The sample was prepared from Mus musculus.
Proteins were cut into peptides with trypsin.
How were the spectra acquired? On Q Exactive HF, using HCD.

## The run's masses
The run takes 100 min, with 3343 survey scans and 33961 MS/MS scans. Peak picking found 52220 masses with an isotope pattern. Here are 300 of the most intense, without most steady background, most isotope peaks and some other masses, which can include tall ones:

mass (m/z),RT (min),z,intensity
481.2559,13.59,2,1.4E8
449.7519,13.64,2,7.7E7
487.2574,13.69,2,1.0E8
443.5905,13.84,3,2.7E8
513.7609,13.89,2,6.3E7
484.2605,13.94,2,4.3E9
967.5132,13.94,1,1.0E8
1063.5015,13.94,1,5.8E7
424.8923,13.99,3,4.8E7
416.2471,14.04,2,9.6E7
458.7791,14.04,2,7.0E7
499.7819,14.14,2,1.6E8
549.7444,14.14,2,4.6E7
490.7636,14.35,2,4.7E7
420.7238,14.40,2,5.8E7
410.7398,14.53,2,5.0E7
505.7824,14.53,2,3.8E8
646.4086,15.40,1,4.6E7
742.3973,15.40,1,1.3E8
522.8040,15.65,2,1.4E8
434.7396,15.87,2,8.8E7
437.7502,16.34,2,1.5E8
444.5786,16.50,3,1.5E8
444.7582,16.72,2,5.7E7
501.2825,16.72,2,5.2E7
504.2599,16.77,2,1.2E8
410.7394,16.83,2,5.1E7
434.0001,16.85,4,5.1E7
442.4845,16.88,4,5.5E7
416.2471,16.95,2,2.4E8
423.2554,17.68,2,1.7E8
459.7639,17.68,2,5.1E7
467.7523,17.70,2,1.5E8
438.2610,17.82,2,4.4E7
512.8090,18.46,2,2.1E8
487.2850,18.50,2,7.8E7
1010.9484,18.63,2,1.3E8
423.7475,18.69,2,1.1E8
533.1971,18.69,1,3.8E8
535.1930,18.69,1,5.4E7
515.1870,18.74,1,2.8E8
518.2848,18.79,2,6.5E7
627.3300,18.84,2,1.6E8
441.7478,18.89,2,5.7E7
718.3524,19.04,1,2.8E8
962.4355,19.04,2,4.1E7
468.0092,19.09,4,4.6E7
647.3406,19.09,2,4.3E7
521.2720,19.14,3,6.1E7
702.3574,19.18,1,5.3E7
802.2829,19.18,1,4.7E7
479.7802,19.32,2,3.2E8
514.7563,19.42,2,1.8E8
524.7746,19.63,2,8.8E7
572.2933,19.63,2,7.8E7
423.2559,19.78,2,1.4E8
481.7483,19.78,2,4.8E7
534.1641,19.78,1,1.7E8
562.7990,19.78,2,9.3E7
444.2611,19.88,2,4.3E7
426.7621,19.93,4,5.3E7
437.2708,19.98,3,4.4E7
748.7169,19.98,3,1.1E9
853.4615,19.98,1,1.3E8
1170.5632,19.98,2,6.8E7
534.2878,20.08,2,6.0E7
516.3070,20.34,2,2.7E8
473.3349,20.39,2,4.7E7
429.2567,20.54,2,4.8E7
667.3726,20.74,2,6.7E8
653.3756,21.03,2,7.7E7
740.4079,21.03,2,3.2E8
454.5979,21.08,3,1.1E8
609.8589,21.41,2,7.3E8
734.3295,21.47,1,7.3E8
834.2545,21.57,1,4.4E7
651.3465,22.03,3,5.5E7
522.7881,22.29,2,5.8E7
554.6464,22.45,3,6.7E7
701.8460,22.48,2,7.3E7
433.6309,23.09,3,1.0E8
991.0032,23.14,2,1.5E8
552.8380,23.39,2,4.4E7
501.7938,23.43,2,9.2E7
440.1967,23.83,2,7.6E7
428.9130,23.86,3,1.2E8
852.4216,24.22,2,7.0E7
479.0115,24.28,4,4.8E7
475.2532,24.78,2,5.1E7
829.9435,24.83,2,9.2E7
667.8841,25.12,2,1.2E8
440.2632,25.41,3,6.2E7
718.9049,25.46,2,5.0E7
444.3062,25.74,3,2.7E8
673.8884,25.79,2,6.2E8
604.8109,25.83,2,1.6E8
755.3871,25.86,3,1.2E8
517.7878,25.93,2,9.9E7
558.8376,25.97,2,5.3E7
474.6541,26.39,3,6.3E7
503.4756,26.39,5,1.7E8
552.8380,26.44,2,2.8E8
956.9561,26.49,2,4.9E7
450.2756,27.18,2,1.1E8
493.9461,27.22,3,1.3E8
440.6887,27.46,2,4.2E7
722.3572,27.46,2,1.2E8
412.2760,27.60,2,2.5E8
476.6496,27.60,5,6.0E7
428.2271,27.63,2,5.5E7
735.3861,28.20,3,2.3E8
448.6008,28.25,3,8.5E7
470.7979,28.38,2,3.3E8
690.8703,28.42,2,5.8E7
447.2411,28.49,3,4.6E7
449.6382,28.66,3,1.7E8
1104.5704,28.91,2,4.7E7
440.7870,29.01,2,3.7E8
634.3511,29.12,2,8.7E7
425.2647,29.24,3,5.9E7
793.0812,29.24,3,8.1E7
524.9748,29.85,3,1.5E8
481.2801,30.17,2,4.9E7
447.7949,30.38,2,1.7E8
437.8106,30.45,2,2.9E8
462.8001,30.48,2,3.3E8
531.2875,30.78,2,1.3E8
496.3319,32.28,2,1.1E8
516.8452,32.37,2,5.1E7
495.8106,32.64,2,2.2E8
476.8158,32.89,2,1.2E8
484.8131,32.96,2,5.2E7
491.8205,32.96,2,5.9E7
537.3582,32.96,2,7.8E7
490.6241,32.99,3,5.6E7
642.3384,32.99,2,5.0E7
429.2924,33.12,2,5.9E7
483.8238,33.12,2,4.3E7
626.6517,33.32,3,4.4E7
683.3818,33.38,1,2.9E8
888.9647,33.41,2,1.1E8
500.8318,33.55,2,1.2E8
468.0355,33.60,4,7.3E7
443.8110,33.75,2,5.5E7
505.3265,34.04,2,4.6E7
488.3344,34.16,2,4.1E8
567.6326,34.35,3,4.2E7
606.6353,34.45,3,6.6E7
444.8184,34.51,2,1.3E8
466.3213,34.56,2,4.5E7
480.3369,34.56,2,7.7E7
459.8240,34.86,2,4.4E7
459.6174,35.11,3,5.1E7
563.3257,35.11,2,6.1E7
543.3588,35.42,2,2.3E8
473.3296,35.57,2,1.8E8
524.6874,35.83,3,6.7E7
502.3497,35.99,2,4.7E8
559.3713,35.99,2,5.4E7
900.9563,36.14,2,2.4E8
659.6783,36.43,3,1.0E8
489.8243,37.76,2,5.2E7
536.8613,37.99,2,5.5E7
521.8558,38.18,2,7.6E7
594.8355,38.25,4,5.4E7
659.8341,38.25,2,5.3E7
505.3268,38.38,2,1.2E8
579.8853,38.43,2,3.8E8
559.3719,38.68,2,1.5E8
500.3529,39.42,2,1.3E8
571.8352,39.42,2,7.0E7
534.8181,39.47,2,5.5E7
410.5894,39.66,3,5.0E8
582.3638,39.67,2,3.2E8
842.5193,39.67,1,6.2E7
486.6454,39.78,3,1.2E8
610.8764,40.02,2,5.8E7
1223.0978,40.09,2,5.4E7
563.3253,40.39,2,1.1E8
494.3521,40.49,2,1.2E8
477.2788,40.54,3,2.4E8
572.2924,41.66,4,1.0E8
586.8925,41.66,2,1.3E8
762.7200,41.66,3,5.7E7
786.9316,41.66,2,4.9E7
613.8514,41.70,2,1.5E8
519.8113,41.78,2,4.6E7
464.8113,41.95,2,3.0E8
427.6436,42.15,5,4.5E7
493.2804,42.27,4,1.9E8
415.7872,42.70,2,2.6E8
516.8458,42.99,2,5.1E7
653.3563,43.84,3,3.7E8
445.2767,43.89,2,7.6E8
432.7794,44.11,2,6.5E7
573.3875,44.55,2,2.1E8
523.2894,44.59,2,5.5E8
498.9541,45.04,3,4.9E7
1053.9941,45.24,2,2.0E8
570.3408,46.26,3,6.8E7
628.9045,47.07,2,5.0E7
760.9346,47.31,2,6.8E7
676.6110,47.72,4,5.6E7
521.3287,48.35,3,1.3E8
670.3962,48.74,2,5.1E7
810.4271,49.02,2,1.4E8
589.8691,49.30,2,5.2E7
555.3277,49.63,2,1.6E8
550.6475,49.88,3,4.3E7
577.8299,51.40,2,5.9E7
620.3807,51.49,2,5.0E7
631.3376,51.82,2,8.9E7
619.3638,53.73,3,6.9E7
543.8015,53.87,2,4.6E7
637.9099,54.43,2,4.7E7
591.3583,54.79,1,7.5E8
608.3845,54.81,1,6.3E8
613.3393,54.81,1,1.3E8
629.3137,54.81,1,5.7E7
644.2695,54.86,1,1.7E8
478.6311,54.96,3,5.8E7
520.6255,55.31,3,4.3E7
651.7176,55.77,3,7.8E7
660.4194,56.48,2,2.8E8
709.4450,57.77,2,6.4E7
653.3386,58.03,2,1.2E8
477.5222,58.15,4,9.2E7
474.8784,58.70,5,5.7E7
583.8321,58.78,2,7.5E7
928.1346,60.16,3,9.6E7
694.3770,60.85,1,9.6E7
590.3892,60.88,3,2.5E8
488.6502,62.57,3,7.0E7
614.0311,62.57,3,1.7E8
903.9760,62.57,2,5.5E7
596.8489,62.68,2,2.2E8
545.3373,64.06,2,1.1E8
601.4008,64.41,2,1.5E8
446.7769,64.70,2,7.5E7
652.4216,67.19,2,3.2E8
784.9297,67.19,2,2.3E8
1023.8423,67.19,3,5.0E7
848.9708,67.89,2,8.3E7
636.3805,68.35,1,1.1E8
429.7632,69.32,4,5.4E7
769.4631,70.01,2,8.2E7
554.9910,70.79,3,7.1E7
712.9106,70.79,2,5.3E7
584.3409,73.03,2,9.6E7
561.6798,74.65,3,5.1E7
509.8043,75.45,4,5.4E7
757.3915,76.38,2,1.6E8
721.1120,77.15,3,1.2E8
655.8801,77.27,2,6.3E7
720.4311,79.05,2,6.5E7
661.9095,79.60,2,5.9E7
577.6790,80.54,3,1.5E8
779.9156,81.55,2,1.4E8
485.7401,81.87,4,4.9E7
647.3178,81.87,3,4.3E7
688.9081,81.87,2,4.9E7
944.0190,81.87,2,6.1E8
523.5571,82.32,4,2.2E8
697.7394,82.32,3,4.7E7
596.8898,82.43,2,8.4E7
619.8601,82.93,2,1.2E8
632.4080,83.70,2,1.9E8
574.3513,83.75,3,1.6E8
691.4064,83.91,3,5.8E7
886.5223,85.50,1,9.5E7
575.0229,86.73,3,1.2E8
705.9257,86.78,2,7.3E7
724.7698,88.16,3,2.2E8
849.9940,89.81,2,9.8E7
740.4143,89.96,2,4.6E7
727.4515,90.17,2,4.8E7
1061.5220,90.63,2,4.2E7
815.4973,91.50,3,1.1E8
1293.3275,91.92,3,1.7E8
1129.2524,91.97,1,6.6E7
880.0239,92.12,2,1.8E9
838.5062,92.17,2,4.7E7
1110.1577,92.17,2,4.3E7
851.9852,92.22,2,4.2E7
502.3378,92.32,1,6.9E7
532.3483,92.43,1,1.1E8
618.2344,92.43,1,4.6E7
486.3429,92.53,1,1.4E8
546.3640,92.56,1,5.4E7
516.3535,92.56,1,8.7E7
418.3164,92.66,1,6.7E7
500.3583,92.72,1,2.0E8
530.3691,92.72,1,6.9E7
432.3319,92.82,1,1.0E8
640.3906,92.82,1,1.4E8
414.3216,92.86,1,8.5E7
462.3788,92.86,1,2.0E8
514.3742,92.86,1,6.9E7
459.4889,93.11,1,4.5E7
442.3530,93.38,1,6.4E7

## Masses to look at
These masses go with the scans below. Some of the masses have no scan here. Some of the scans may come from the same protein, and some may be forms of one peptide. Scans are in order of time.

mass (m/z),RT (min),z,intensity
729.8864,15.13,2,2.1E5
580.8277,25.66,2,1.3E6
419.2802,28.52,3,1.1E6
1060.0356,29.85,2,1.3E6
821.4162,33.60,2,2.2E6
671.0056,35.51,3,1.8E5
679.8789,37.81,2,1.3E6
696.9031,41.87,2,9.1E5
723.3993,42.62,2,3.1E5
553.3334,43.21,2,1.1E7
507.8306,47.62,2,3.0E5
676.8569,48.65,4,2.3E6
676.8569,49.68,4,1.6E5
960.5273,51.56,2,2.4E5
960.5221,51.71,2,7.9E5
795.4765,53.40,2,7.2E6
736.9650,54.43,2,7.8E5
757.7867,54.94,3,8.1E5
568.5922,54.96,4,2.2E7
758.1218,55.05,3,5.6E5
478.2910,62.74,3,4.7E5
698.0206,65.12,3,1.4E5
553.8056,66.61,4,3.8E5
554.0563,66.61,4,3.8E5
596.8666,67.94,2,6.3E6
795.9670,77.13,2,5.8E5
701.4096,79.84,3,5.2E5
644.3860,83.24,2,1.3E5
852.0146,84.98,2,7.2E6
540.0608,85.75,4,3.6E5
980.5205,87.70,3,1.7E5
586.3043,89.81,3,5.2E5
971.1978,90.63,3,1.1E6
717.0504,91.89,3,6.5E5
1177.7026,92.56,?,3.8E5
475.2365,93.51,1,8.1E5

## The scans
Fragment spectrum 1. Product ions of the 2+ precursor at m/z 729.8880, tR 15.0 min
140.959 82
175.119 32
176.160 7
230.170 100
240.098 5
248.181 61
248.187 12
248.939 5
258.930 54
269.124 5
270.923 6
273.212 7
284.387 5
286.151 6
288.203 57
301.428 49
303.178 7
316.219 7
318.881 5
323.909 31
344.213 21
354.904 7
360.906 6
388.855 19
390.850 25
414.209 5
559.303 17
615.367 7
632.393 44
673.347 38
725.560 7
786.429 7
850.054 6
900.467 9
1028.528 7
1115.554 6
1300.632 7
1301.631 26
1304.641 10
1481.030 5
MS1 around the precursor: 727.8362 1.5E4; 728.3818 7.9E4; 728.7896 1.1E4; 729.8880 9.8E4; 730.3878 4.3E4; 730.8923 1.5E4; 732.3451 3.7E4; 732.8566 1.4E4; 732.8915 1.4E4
Rank 1: (tmt)-NSQNLNQQQR (confidence 99%)
Identified fragments:
175.119	y1
303.178	y2
1115.554	y9
344.213	b1
559.303	b3
673.347	b4
786.429	b5
900.467	b6
1028.528	b7
286.151	y2-NH3
414.209	y3-NH3
316.219	a1
230.170	tag ion

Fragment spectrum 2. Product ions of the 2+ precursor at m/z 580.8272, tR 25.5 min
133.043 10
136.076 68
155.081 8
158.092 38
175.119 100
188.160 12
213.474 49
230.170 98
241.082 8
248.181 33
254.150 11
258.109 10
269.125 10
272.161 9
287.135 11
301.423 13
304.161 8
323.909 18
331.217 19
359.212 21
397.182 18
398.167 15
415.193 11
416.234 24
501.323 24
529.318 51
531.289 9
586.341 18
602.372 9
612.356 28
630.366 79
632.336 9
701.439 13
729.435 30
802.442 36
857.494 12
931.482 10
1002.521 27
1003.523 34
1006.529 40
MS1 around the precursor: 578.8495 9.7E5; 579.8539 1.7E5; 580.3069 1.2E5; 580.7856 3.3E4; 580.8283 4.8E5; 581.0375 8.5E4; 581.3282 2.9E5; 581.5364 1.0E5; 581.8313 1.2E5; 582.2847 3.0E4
Rank 1: (tmt)-EGLTVQER (confidence 99%)
Identified fragments:
175.119	y1
304.161	y2
531.289	y4
632.336	y5
802.442	y7
359.212	b1
416.234	b2
529.318	b3
630.366	b4
729.435	b5
857.494	b6
158.092	y1-NH3
287.135	y2-NH3
415.193	y3-NH3
612.356	b4-H2O
331.217	a1
501.323	a3
602.372	a4
701.439	a5
254.150	internal GLT-H2O
258.109	internal QE
272.161	internal GLT
230.170	tag ion

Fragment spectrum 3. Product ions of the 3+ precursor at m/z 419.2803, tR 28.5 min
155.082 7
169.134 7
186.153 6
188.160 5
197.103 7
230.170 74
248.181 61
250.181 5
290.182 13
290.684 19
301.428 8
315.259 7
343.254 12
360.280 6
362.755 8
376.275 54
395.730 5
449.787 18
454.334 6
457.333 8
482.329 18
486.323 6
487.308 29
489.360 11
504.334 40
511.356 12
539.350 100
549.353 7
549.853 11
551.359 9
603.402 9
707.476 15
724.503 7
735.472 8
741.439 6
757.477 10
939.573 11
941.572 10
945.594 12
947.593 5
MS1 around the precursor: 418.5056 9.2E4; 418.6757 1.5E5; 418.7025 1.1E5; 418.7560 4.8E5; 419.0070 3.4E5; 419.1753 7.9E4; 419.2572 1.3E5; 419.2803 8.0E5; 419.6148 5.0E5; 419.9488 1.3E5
Rank 1: (tmt)-LRGPVQK(tmt) (confidence 99%)
Identified fragments:
376.275	y1
504.334	y2
603.402	y3
757.477	y5
343.254	b1
250.181	b2++
486.323	y2-H2O
487.308	y2-NH3
482.329	b2-NH3
539.350	b3-NH3
735.472	b5-NH3
315.259	a1
155.082	internal GP
230.170	tag ion

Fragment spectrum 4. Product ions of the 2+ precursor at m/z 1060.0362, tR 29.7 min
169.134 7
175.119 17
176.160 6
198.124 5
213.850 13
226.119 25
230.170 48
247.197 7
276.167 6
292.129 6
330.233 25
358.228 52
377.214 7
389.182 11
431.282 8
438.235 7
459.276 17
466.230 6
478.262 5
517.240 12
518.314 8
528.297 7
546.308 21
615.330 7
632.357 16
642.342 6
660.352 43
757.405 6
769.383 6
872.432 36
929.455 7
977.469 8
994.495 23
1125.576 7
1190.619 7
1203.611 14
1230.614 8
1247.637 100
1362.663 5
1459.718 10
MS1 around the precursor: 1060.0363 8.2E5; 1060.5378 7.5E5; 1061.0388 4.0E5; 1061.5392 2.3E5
Rank 1: (tmt)-QTSNPN(deam)GPVPQYQTTTR (confidence 99%)
Identified fragments:
175.119	y1
276.167	y2
377.214	y3
478.262	y4
769.383	y6
994.495	y8
1190.619	y10
1247.637	y11
1362.663	y12
1459.718	y13
358.228	b1
459.276	b2
546.308	b3
660.352	b4
757.405	b5
872.432	b6
929.455	b7
1125.576	b9
977.469	y8-NH3
1230.614	y11-NH3
528.297	b3-H2O
642.342	b4-H2O
330.233	a1
431.282	a2
518.314	a3
632.357	a4
198.124	internal PQ-CO
226.119	internal PQ
292.129	internal QY
389.182	internal PQY
466.230	internal PN(deam)GPV
517.240	internal PQYQ
230.170	tag ion

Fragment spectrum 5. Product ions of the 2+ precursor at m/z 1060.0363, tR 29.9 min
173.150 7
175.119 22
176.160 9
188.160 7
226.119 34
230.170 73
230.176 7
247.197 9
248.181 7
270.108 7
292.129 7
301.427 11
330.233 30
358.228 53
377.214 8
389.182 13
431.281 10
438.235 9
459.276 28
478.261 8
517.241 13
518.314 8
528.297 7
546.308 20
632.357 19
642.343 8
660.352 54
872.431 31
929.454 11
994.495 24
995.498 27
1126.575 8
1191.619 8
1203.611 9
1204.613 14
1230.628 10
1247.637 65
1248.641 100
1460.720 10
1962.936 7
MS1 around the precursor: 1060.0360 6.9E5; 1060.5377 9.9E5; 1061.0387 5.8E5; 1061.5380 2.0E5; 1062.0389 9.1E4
Same precursor as scan 4 and at about the same time. Recurring here: that scan's b4, b6, b7, y1, y3, y4, y8 and y11.
Rank 1: (tmt)-QTSNPN(deam)GPVPQYQTTTR (confidence 99%)
Identified fragments:
175.119	y1
377.214	y3
478.261	y4
994.495	y8
1247.637	y11
358.228	b1
459.276	b2
546.308	b3
660.352	b4
872.431	b6
929.454	b7
528.297	b3-H2O
642.343	b4-H2O
1204.613	b10-H2O
330.233	a1
431.281	a2
518.314	a3
632.357	a4
226.119	internal PQ
270.108	internal PN(deam)G
292.129	internal QY
389.182	internal PQY
517.241	internal PQYQ
230.170	tag ion
995.498	y8 13C

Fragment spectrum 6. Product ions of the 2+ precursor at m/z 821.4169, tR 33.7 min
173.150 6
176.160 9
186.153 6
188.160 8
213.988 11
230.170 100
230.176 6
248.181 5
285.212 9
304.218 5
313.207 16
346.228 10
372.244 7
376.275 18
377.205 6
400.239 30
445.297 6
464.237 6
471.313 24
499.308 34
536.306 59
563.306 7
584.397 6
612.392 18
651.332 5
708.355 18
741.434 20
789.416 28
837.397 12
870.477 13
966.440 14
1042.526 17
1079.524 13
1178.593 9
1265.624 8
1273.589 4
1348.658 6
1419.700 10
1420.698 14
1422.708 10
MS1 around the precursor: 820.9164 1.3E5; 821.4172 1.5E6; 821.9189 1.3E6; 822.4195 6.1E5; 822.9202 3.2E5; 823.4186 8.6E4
Rank 1: (tmt)-M(ox)SVIEEGDC(cam)K(tmt) (confidence 99%)
Identified fragments:
376.275	y1
536.306	y2
651.332	y3
708.355	y4
837.397	y5
966.440	y6
1079.524	y7
1178.593	y8
1265.624	y9
377.205	b1
464.237	b2
563.306	b3
400.239	b2-CH4SO
499.308	b3-CH4SO
612.392	b4-CH4SO
741.434	b5-CH4SO
870.477	b6-CH4SO
1042.526	b8-CH4SO
789.416	p-CH4SO++
230.170	tag ion

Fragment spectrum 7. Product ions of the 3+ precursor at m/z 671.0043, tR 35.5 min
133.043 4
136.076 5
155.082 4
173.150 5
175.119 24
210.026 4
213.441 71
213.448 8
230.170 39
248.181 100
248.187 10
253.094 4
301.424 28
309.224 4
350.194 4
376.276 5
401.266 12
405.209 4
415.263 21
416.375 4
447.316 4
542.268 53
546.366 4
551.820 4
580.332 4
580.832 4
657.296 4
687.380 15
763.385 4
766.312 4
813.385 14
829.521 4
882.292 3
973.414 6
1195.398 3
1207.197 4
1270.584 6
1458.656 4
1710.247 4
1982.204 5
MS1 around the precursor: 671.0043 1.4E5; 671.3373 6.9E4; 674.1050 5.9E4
Rank 1: none found

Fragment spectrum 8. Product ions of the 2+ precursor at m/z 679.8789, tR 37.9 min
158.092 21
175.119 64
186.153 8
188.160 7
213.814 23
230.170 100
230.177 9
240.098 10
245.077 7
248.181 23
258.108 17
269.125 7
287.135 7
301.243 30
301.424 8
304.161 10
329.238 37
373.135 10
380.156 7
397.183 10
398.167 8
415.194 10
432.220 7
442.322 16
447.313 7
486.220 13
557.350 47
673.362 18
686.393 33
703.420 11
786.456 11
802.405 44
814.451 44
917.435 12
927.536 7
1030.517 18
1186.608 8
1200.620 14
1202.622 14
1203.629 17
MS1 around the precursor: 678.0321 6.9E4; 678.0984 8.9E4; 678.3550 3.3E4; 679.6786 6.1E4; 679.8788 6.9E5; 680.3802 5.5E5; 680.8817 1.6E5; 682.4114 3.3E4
Rank 1: (tmt)-VLDEQIQER (confidence 99%)
Identified fragments:
175.119	y1
304.161	y2
432.220	y3
673.362	y5
802.405	y6
917.435	y7
1030.517	y8
329.238	b1
442.322	b2
557.350	b3
686.393	b4
814.451	b5
927.536	b6
158.092	y1-NH3
287.135	y2-NH3
415.194	y3-NH3
301.243	a1
786.456	a5
240.098	internal EQ-H2O
245.077	internal DE
258.108	internal EQ
373.135	internal DEQ
486.220	internal LDEQ
230.170	tag ion

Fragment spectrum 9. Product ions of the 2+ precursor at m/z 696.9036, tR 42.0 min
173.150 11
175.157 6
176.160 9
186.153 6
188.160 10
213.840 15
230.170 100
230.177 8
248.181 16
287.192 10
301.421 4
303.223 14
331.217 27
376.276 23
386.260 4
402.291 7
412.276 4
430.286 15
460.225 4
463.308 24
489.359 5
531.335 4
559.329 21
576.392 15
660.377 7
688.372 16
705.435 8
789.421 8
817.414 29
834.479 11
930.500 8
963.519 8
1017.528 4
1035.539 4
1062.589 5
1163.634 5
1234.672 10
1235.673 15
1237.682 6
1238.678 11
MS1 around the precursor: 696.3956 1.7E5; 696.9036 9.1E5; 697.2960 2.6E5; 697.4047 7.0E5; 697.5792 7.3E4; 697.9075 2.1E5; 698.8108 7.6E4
Rank 1: (tmt)-TVEEELSK(tmt) (confidence 99%)
Identified fragments:
376.276	y1
463.308	y2
576.392	y3
705.435	y4
834.479	y5
963.519	y6
1062.589	y7
331.217	b1
430.286	b2
559.329	b3
688.372	b4
817.414	b5
930.500	b6
1017.528	b7
412.276	b2-H2O
303.223	a1
402.291	a2
531.335	a3
660.377	a4
789.421	a5
230.170	tag ion

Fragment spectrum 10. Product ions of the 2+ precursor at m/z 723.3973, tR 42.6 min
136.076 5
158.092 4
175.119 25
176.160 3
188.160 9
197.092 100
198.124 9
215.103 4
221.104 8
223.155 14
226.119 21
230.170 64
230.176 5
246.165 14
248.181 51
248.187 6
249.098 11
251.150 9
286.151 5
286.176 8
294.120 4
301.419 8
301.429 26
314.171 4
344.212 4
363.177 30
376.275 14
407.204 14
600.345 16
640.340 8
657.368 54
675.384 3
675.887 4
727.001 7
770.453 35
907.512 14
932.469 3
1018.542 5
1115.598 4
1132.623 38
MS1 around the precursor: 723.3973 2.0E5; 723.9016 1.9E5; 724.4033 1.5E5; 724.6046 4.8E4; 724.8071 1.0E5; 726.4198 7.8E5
Rank 1: (ac)-TAVPQHLGPSLQR (confidence 99%)
Identified fragments:
175.119	y1
600.345	y5
657.368	y6
770.453	y7
907.512	y8
1132.623	y10
215.103	b2
314.171	b3
158.092	y1-NH3
286.151	y2-NH3
640.340	y6-NH3
1018.542	y9-NH3
1115.598	y10-NH3
197.092	b2-H2O
286.176	a3
198.124	internal PQ-CO
223.155	internal HL-CO
226.119	internal PQ
251.150	internal HL
363.177	internal PQH

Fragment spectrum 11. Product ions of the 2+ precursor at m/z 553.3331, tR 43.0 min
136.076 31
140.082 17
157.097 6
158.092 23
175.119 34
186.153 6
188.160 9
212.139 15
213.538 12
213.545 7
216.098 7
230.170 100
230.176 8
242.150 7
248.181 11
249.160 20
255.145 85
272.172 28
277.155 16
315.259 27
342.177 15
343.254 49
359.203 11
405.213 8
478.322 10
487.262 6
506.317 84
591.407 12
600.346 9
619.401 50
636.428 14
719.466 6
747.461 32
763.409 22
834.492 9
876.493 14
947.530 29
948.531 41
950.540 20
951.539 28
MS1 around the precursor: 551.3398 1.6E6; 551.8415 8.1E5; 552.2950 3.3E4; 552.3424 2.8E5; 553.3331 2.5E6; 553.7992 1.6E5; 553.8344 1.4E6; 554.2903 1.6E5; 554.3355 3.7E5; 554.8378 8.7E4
Rank 1: (tmt)-LYLQSPR (confidence 99%)
Identified fragments:
175.119	y1
272.172	y2
359.203	y3
487.262	y4
600.346	y5
763.409	y6
343.254	b1
506.317	b2
619.401	b3
747.461	b4
834.492	b5
158.092	y1-NH3
255.145	y2-NH3
342.177	y3-NH3
315.259	a1
478.322	a2
591.407	a3
719.466	a4
216.098	internal QS
242.150	internal LQ
249.160	internal YL-CO
277.155	internal YL
405.213	internal YLQ
136.076	Imm-Y
230.170	tag ion

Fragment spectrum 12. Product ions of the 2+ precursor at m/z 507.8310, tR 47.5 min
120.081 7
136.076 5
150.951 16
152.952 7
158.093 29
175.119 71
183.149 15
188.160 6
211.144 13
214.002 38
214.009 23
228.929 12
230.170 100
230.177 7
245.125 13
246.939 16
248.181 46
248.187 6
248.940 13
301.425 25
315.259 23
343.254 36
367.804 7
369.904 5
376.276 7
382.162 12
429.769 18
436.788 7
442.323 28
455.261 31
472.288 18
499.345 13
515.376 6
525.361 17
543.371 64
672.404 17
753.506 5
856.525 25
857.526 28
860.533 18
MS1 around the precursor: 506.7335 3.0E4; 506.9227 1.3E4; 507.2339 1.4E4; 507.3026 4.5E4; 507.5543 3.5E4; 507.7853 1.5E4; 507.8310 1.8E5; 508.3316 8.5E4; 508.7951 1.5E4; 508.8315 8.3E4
Rank 1: (tmt)-LVTPLSR (confidence 95%)
Identified fragments:
175.119	y1
472.288	y4
672.404	y6
343.254	b1
442.323	b2
543.371	b3
753.506	b5
158.093	y1-NH3
245.125	y2-NH3
455.261	y4-NH3
525.361	b3-H2O
315.259	a1
515.376	a3
183.149	internal PL-CO
211.144	internal PL
230.170	tag ion

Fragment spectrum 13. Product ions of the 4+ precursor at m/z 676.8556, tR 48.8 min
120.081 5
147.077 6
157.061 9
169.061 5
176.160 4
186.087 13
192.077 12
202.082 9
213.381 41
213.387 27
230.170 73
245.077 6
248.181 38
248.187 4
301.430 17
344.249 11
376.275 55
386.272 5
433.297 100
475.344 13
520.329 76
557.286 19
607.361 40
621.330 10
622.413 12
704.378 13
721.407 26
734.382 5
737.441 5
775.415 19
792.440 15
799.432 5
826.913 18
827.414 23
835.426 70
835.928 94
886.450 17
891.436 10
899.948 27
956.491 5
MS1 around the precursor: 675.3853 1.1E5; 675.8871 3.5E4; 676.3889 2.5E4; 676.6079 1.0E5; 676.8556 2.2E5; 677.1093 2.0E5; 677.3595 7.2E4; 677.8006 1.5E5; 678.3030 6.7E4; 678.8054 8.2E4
Rank 1: (tmt)-RQAQQERDELADEIANSSGK(tmt) at M+1 (confidence 90%)
Identified fragments:
376.275	y1
433.297	y2
520.329	y3
607.361	y4
721.407	y5
792.440	y6
386.272	b1
621.330	b8++
835.426	b12++
557.286	b12+++
899.948	b13++
956.491	b14++
704.378	y5-NH3
775.415	y6-NH3
826.913	b12-NH3++
891.436	b13-NH3++
186.087	internal AN
202.082	internal NS
245.077	internal DE
230.170	tag ion
827.414	b12-NH3++ 13C
835.928	b12++ 13C

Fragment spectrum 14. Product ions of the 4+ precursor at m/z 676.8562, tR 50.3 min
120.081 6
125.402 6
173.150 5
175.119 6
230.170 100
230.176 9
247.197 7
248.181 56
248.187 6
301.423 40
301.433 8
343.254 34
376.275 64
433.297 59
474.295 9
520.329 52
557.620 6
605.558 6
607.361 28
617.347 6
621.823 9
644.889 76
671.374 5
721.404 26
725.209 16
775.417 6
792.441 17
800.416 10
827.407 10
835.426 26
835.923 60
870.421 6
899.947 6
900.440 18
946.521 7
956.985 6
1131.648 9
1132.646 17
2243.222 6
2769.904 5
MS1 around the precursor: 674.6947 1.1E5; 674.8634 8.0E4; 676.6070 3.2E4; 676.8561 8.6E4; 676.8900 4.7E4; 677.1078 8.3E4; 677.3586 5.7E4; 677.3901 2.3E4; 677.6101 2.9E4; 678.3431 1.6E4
Rank 1: (tmt)-RQAQQER(cit)DELADEIANSSGK(tmt) (confidence 40%); or (tmt)-RQ(deam)AQQERDELADEIANSSGK(tmt) (confidence 15%); or (tmt)-RQAQQ(deam)ERDELADEIANSSGK(tmt) (confidence 15%); or (tmt)-RQAQ(deam)QERDELADEIANSSGK(tmt) (confidence 15%)
Identified fragments (top candidate):
376.275	y1
433.297	y2
520.329	y3
607.361	y4
721.404	y5
792.441	y6
621.823	b8++
835.923	b12++
557.620	b12+++
900.440	b13++
956.985	b14++
775.417	y6-NH3
827.407	b12-NH3++
230.170	tag ion

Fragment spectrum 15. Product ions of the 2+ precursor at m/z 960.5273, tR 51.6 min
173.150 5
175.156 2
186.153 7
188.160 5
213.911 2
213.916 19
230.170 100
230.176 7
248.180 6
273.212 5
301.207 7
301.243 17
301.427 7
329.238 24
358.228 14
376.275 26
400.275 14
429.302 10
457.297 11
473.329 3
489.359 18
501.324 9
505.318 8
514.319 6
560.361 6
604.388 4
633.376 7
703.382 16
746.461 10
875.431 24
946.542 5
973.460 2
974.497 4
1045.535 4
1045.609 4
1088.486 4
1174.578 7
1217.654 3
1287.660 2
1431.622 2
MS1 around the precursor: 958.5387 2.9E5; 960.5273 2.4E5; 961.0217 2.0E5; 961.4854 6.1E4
Rank 1: (tmt)-VATSDGDVAELQEK(tmt) (confidence 90%)
Identified fragments:
376.275	y1
505.318	y2
633.376	y3
746.461	y4
946.542	y6
1045.609	y7
1217.654	y9
329.238	b1
400.275	b2
501.324	b3
703.382	b5
875.431	b7
974.497	b8
1045.535	b9
1174.578	b10
1287.660	b11
301.243	a1
473.329	a3
230.170	tag ion

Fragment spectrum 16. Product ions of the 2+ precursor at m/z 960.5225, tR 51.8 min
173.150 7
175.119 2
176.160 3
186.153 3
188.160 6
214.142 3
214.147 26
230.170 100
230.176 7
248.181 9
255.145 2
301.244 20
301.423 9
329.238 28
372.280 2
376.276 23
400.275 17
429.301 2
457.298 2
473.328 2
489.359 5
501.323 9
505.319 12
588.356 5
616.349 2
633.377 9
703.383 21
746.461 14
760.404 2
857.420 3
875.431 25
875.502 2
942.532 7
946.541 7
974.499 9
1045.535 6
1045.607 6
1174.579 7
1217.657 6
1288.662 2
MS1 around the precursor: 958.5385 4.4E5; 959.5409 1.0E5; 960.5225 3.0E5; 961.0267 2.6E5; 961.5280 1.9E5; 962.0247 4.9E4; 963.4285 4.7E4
The same precursor as scan 15 and at about the same time. Shared peaks include scan 15's b10, y1, y2, y3, y4, y6, y7 and y9.
Rank 1: (tmt)-VATSDGDVAELQEK(tmt) (confidence 99%)
Identified fragments:
376.276	y1
505.319	y2
633.377	y3
746.461	y4
875.502	y5
946.541	y6
1045.607	y7
1217.657	y9
329.238	b1
400.275	b2
501.323	b3
588.356	b4
703.383	b5
760.404	b6
875.431	b7
974.499	b8
1045.535	b9
1174.579	b10
616.349	y3-NH3
857.420	b7-H2O
301.244	a1
372.280	a2
473.328	a3
230.170	tag ion

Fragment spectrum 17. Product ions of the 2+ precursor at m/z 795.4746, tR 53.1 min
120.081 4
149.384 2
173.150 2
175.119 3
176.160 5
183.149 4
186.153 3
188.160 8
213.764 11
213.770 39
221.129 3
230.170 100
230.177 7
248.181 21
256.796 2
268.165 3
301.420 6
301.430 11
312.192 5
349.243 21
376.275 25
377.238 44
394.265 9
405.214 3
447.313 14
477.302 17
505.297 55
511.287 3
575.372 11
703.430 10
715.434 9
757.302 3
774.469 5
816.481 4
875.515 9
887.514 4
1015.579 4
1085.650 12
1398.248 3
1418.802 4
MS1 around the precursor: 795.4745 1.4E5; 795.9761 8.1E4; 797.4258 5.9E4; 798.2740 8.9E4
Rank 1: (tmt)-FQPLTAQQAK(tmt) (confidence 99%)
Identified fragments:
376.275	y1
447.313	y2
575.372	y3
703.430	y4
774.469	y5
875.515	y6
1085.650	y8
377.238	b1
505.297	b2
715.434	b4
816.481	b5
887.514	b6
1015.579	b7
349.243	a1
477.302	a2
312.192	internal PLT
511.287	internal PLTAQ
120.081	Imm-F
230.170	tag ion

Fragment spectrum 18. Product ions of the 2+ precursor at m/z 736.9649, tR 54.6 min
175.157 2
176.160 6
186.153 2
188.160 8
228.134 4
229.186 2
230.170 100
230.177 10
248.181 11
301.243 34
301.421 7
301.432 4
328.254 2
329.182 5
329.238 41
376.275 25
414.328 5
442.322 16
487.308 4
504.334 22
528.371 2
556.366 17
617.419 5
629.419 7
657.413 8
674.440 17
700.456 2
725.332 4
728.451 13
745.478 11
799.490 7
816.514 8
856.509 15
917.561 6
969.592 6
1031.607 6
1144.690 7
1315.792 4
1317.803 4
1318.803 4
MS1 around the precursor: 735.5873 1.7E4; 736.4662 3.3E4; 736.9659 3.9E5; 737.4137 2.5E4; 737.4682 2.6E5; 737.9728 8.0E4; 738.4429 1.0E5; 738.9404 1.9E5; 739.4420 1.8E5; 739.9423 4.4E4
Rank 1: (tmt)-VLNTAAGIQK(tmt) (confidence 99%)
Identified fragments:
376.275	y1
504.334	y2
617.419	y3
674.440	y4
745.478	y5
816.514	y6
917.561	y7
1031.607	y8
1144.690	y9
329.238	b1
442.322	b2
556.366	b3
657.413	b4
728.451	b5
799.490	b6
856.509	b7
969.592	b8
487.308	y2-NH3
301.243	a1
414.328	a2
528.371	a3
629.419	a4
700.456	a5
228.134	internal LN
329.182	internal LNT
230.170	tag ion

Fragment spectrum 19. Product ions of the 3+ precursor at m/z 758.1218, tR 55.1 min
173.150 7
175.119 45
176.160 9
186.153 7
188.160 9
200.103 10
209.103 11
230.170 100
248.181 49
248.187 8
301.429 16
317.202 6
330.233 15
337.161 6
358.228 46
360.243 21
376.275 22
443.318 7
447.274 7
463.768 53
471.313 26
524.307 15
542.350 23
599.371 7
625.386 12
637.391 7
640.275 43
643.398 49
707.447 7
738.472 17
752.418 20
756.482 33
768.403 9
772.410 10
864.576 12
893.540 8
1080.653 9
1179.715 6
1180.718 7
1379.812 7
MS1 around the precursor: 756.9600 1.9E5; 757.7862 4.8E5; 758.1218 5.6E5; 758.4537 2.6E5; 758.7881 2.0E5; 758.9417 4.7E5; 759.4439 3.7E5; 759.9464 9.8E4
Rank 1: (tmt)-QIATLHAQVTDMK(tmt)K(tmt) at M+1 (confidence 98%)
Identified fragments:
376.275	y1
864.576	y3
1080.653	y5
1179.715	y6
358.228	b1
471.313	b2
542.350	b3
643.398	b4
756.482	b5
893.540	b6
447.274	b6++
625.386	b4-H2O
738.472	b5-H2O
330.233	a1
443.318	a2
337.161	internal HAQ
230.170	tag ion
1180.718	y6 13C

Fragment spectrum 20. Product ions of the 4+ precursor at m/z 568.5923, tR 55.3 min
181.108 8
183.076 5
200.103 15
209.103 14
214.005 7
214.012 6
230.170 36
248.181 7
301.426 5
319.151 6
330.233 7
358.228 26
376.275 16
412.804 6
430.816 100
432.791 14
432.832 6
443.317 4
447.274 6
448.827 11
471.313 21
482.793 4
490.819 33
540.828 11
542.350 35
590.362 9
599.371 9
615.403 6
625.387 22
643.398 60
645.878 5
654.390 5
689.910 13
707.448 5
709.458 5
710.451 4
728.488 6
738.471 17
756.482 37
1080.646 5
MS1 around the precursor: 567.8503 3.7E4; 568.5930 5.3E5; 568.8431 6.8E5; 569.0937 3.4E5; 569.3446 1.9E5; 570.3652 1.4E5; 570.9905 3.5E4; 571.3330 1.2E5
Rank 1: (tmt)-QIATLHAQVTDMK(tmt)K(tmt) (confidence 99%)
Identified fragments:
376.275	y1
432.791	y3++
1080.646	y5
540.828	y5++
590.362	y6++
654.390	y7++
689.910	y8++
358.228	b1
471.313	b2
542.350	b3
643.398	b4
756.482	b5
447.274	b6++
482.793	b7++
645.878	y7-NH3++
625.387	b4-H2O
738.471	b5-H2O
330.233	a1
443.317	a2
615.403	a4
728.488	a5
181.108	internal HA-CO
200.103	internal AQ
209.103	internal HA
230.170	tag ion

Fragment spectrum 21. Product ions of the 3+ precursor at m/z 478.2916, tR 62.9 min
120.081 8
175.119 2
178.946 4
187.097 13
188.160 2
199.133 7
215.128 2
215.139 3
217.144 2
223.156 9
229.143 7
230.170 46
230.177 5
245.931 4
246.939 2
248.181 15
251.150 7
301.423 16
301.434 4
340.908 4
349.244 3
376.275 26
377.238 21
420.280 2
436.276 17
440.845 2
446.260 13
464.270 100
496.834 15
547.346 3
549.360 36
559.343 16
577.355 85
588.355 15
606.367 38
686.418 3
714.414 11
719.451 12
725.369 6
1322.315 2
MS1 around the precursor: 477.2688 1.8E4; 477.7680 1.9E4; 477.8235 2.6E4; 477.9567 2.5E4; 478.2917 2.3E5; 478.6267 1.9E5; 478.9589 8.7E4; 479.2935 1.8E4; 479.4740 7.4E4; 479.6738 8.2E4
Rank 1: (tmt)-FSIHIETK(tmt) (confidence 99%)
Identified fragments:
376.275	y1
606.367	y3
719.451	y4
377.238	b1
464.270	b2
577.355	b3
714.414	b4
588.355	y3-H2O
446.260	b2-H2O
559.343	b3-H2O
349.244	a1
436.276	a2
549.360	a3
686.418	a4
223.156	internal IH-CO
251.150	internal IH
120.081	Imm-F
230.170	tag ion

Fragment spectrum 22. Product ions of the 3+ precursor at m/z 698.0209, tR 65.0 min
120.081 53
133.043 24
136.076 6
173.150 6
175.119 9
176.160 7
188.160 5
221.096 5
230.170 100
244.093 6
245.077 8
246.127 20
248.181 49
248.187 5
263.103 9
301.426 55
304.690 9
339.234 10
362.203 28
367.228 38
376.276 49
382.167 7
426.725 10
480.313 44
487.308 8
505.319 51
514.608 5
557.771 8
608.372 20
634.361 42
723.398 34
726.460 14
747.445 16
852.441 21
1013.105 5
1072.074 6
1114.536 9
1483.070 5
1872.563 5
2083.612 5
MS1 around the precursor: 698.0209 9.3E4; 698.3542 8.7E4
Rank 1: (tmt)-HLQDEFDAC(cam)LEEK(tmt) (confidence 99%)
Identified fragments:
376.276	y1
505.319	y2
634.361	y3
747.445	y4
367.228	b1
480.313	b2
608.372	b3
304.690	b3++
723.398	b4
362.203	b4++
852.441	b5
426.725	b5++
1114.536	b7
557.771	b7++
487.308	y2-H2O
339.234	a1
244.093	internal QD
245.077	internal DE
263.103	internal FD
120.081	Imm-F
133.043	Imm-C(cam)
230.170	tag ion

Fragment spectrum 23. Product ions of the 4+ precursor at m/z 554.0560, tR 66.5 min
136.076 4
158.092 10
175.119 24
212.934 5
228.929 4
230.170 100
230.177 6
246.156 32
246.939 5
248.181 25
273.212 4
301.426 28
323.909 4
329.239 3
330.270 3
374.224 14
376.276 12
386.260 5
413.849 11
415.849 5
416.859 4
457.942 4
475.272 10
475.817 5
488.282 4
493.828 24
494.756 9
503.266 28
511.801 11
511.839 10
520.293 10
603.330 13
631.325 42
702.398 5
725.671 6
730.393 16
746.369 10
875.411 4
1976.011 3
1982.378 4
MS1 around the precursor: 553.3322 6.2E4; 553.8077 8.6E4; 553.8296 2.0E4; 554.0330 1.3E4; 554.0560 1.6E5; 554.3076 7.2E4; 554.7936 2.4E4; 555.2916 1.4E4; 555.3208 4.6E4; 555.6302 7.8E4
Rank 1: (tmt)-GSEQVHK(tmt)LEEELEAR at M+1 (confidence 99%)
Identified fragments:
175.119	y1
246.156	y2
488.282	y4
746.369	y6
875.411	y7
494.756	y8++
374.224	b2
503.266	b3
631.325	b4
730.393	b5
158.092	y1-NH3
475.272	a3
603.330	a4
702.398	a5
230.170	tag ion

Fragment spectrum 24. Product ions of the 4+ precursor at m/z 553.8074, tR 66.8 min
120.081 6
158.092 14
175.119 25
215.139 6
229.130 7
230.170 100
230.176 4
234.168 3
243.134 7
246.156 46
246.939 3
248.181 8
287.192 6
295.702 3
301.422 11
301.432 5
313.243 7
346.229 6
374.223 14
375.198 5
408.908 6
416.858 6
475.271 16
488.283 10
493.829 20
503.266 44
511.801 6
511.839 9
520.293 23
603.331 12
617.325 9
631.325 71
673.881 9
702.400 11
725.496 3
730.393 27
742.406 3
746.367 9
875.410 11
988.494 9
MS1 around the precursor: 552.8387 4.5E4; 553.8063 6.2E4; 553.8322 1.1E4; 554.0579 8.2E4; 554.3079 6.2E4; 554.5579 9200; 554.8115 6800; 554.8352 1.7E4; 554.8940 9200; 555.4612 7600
Rank 1: (tmt)-GSEQVHK(tmt)LEEELEAR (confidence 99%)
Identified fragments:
175.119	y1
246.156	y2
375.198	y3
488.283	y4
617.325	y5
746.367	y6
875.410	y7
988.494	y8
287.192	b1
374.223	b2
503.266	b3
631.325	b4
730.393	b5
408.908	b7+++
158.092	y1-NH3
229.130	y2-NH3
346.229	a2
475.271	a3
603.331	a4
702.400	a5
215.139	internal LE-CO
243.134	internal LE
230.170	tag ion

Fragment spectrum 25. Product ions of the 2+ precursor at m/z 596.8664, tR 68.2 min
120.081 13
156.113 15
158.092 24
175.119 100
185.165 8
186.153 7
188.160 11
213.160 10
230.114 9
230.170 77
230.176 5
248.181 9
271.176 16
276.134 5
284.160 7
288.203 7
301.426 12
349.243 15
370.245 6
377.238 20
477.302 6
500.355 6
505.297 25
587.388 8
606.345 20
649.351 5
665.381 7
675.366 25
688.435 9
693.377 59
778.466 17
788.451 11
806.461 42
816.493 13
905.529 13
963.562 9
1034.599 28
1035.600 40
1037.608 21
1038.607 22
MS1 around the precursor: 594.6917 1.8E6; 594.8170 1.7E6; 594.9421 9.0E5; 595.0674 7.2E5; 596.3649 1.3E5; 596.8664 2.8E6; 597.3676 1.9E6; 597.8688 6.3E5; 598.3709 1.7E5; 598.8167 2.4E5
Rank 1: (tmt)-FQTSLVLR (confidence 99%)
Identified fragments:
175.119	y1
288.203	y2
500.355	y4
587.388	y5
688.435	y6
816.493	y7
377.238	b1
505.297	b2
606.345	b3
693.377	b4
806.461	b5
905.529	b6
158.092	y1-NH3
271.176	y2-NH3
370.245	y3-NH3
675.366	b4-H2O
788.451	b5-H2O
349.243	a1
477.302	a2
665.381	a4
778.466	a5
185.165	internal LV-CO
213.160	internal LV
230.114	internal QT
120.081	Imm-F
230.170	tag ion

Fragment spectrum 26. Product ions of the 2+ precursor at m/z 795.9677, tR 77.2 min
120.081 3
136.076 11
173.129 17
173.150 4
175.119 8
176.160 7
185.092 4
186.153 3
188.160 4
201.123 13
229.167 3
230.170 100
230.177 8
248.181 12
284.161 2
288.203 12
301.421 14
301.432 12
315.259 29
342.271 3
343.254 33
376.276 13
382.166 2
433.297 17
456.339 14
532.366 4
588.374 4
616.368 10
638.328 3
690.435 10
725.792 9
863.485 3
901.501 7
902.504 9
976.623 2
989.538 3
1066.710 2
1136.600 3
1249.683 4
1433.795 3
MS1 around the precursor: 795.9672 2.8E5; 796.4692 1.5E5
Rank 1: (tmt)-IIC(cam)LGDSAVGK(tmt) (confidence 99%)
Identified fragments:
376.276	y1
433.297	y2
532.366	y3
690.435	y5
343.254	b1
456.339	b2
616.368	b3
901.501	b6
315.259	a1
588.374	a3
230.170	tag ion

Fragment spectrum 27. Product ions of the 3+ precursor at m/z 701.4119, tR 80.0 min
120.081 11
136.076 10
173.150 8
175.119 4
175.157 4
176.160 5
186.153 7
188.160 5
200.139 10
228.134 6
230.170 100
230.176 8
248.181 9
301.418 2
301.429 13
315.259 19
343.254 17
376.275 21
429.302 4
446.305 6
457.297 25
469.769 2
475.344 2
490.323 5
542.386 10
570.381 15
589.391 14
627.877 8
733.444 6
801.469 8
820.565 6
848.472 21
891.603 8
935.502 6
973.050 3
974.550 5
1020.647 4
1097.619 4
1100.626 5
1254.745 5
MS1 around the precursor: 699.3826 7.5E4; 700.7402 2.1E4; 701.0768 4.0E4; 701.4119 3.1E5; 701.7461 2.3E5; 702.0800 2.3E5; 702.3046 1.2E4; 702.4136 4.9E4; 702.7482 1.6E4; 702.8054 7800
Rank 1: (tmt)-INLYDSFEASK(tmt)K(tmt) (confidence 99%)
Identified fragments:
376.275	y1
820.565	y3
891.603	y4
446.305	y4++
1020.647	y5
1254.745	y7
627.877	y7++
343.254	b1
457.297	b2
570.381	b3
733.444	b4
848.472	b5
935.502	b6
315.259	a1
429.302	a2
542.386	a3
200.139	internal NL-CO
228.134	internal NL
120.081	Imm-F
136.076	Imm-Y
230.170	tag ion

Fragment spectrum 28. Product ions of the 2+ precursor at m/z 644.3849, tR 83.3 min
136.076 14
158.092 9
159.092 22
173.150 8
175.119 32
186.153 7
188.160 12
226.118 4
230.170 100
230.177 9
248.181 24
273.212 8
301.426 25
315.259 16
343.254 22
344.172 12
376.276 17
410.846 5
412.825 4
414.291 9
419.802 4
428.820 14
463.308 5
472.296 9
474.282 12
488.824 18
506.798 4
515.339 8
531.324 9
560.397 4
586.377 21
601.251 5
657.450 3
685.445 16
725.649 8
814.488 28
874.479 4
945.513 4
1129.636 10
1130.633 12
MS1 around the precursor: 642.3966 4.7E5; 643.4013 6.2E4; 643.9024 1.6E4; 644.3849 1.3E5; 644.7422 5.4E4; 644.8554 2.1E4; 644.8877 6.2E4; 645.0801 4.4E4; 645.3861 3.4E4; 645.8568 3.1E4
Rank 1: (tmt)-LATAVEIWR (confidence 99%)
Identified fragments:
175.119	y1
474.282	y3
874.479	y7
945.513	y8
343.254	b1
414.291	b2
515.339	b3
586.377	b4
685.445	b5
814.488	b6
158.092	y1-NH3
344.172	y2-NH3
315.259	a1
657.450	a5
159.092	Imm-W
230.170	tag ion

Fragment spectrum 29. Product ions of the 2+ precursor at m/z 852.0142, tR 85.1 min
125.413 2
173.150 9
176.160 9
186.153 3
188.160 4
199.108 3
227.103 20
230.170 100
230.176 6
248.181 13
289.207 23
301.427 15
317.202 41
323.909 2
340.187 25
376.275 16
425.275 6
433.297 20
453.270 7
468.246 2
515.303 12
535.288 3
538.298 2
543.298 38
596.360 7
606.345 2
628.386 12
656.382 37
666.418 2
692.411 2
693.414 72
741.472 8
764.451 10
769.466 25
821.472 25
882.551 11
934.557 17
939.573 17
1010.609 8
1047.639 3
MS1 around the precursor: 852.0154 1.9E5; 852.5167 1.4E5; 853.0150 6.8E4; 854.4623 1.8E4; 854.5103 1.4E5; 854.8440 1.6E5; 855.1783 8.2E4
Rank 1: (tmt)-SPELLLGAPYGK(tmt) (confidence 99%)
Identified fragments:
376.275	y1
433.297	y2
596.360	y3
693.414	y4
764.451	y5
821.472	y6
934.557	y7
1047.639	y8
317.202	b1
543.298	b3
656.382	b4
769.466	b5
882.551	b6
939.573	b7
1010.609	b8
289.207	a1
515.303	a3
628.386	a4
741.472	a5
199.108	internal PE-CO
227.103	internal PE
340.187	internal PEL
453.270	internal PELL
230.170	tag ion

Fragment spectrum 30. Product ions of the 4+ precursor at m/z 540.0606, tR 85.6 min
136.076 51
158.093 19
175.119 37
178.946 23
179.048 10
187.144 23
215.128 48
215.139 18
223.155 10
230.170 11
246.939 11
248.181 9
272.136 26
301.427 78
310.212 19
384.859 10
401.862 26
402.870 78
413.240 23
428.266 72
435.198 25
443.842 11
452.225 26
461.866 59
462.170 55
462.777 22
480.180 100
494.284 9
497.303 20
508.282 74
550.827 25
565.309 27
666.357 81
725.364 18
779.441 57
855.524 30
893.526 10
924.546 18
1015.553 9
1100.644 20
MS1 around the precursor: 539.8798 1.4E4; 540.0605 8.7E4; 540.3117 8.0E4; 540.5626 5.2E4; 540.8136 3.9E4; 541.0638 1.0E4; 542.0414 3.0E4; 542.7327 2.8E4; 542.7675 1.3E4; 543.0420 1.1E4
Rank 1: (tmt)-RQLLN(deam)C(cam)LHIITLYNR (confidence 95%)
Identified fragments:
175.119	y1
452.225	y3
565.309	y4
666.357	y5
779.441	y6
855.524	b5
428.266	b5++
1015.553	b6
508.282	b6++
158.093	y1-NH3
272.136	y2-NH3
435.198	y3-NH3
497.303	b2-NH3
187.144	internal IT-CO
215.139	internal IT
136.076	Imm-Y
230.170	tag ion

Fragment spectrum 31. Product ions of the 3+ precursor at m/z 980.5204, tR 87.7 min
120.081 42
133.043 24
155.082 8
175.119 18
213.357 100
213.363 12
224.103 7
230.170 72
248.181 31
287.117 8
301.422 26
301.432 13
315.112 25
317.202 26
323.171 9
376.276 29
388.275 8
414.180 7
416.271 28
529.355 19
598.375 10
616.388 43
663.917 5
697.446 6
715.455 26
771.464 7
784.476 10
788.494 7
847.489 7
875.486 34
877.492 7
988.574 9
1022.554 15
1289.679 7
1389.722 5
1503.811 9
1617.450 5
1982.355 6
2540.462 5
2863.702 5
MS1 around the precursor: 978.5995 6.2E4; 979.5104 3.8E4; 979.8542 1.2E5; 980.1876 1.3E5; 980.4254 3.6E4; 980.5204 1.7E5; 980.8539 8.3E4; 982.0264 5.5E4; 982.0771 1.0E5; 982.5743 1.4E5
Rank 1: (tmt)-SVLSVC(cam)FPGC(cam)VLTNGEAEQQRK(tmt) at M+2 (confidence 90%); or (tmt)-SVLSVC(cam)FPGC(cam)VLTN(deam)GEAEQQRK(tmt) at M+1 (confidence 10%)
Identified fragments (top candidate):
376.276	y1
788.494	y4
988.574	y6
1389.722	y10
317.202	b1
416.271	b2
529.355	b3
616.388	b4
715.455	b5
875.486	b6
1022.554	b7
771.464	y4-NH3
598.375	b4-H2O
697.446	b5-H2O
388.275	a2
847.489	a6
155.082	internal PG
315.112	internal PGC(cam)
414.180	internal PGC(cam)V
120.081	Imm-F
133.043	Imm-C(cam)
230.170	tag ion

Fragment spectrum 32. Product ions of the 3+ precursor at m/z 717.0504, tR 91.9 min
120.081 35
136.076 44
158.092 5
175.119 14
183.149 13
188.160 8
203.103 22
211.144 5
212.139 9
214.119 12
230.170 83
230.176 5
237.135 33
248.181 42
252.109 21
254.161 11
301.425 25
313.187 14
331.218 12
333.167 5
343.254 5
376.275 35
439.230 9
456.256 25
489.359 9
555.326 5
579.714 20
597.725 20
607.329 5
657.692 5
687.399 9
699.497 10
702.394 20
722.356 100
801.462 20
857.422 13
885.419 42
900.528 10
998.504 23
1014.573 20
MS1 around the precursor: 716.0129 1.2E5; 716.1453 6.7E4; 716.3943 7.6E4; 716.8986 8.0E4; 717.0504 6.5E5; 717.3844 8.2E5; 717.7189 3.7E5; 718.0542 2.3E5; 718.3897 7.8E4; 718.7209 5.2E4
Rank 1: (tmt)-TFEDYLHNVVFVPRPS (confidence 99%)
Identified fragments:
203.103	y2
456.256	y4
555.326	y5
702.394	y6
801.462	y7
900.528	y8
1014.573	y9
331.218	b1
607.329	b3
722.356	b4
885.419	b5
998.504	b6
439.230	y4-NH3
857.422	a5
214.119	internal NV
252.109	internal HN
254.161	internal PR
313.187	internal NVV
120.081	Imm-F
136.076	Imm-Y
230.170	tag ion

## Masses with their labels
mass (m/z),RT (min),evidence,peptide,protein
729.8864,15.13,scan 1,(tmt)-NSQNLNQQQR,Vps8
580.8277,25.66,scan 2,(tmt)-EGLTVQER,Mprip
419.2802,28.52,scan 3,(tmt)-LRGPVQK(tmt),Epb41l5
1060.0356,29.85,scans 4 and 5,(tmt)-QTSNPN(deam)GPVPQYQTTTR,Pkp4
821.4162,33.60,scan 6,(tmt)-M(ox)SVIEEGDC(cam)K(tmt),Pygb
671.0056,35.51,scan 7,not assigned,-
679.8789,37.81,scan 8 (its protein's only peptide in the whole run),(tmt)-VLDEQIQER,Cep57 (rests on one peptide)
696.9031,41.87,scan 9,(tmt)-TVEEELSK(tmt),Vps8
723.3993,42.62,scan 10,(ac)-TAVPQHLGPSLQR,Pkp4
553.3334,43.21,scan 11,(tmt)-LYLQSPR,Pkp4
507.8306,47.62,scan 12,(tmt)-LVTPLSR,Znf704
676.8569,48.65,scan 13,(tmt)-RQAQQERDELADEIANSSGK(tmt) at M+1,Myh9
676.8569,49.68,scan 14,(tmt)-RQAQQER(cit)DELADEIANSSGK(tmt) (site uncertain),Myh9
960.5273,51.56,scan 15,(tmt)-VATSDGDVAELQEK(tmt),Mprip
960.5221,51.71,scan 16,(tmt)-VATSDGDVAELQEK(tmt),Mprip
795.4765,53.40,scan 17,(tmt)-FQPLTAQQAK(tmt),Cdkl5
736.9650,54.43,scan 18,(tmt)-VLNTAAGIQK(tmt),Znf704
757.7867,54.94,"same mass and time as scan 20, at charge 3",(tmt)-QIATLHAQVTDMK(tmt)K(tmt),Myh9
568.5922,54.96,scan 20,(tmt)-QIATLHAQVTDMK(tmt)K(tmt),Myh9
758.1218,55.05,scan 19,(tmt)-QIATLHAQVTDMK(tmt)K(tmt) at M+1,Myh9
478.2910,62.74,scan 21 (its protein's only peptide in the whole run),(tmt)-FSIHIETK(tmt),Pitpnc1 (rests on one peptide)
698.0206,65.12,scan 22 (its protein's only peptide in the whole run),(tmt)-HLQDEFDAC(cam)LEEK(tmt),Golga4 (rests on one peptide)
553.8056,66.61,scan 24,(tmt)-GSEQVHK(tmt)LEEELEAR,Mprip
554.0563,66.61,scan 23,(tmt)-GSEQVHK(tmt)LEEELEAR at M+1,Mprip
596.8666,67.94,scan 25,(tmt)-FQTSLVLR,Pkp4
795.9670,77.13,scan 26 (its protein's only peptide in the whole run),(tmt)-IIC(cam)LGDSAVGK(tmt),Rabl2 (rests on one peptide)
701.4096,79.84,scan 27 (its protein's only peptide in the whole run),(tmt)-INLYDSFEASK(tmt)K(tmt),Grik2 (rests on one peptide)
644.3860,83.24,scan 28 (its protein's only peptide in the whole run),(tmt)-LATAVEIWR,Myo9b (rests on one peptide)
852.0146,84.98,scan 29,(tmt)-SPELLLGAPYGK(tmt),Cdkl5
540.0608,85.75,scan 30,(tmt)-RQLLN(deam)C(cam)LHIITLYNR,Pygb (or a close relative)
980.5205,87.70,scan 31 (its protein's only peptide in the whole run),(tmt)-SVLSVC(cam)FPGC(cam)VLTNGEAEQQRK(tmt) at M+2,Gna13 (rests on one peptide)
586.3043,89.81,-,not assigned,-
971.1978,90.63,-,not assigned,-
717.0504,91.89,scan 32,(tmt)-TFEDYLHNVVFVPRPS,Insr
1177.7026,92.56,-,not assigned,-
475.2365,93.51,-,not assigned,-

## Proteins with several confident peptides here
- Scans 1 and 9: 2 peptides of Vacuolar protein sorting-associated protein 8 homolog (Vps8, Q0P5W1). These scans cover residues 18-25 and 1128-1137 of its 1427 residues.
- Scans 2, 15, 16, 23 and 24: 3 peptides of Myosin phosphatase Rho-interacting protein (Mprip, Q5SWZ5). These scans cover residues 920-934, 966-979 and 2250-2257 of its 2269 residues.
- Scans 4, 5, 10, 11 and 25: 4 peptides of Plakophilin-4 (Pkp4, Q68FH0). These scans cover residues 294-310, 343-355, 683-690 and 1129-1135 of its 1190 residues.
- Scans 6 and 30: 2 peptides of Glycogen phosphorylase, brain form (Pygb, Q8CI94). These scans cover residues 429-438 and 576-590 of its 843 residues. 1 of the peptides could also come from a close relative.
- Scans 12 and 18: 2 peptides of Zinc finger protein 704 (Znf704, Q9ERQ3). These scans cover residues 356-365 and 440-446 of its 566 residues.
- Scans 13, 14, 19 and 20: 2 peptides of Myosin-9 (Myh9, Q8VDD5). These scans cover residues 1358-1371 and 1697-1716 of its 1960 residues.
- Scans 17 and 29: 2 peptides of Cyclin-dependent kinase-like 5 (Cdkl5, Q3UTQ8). These scans cover residues 179-190 and 859-868 of its 938 residues.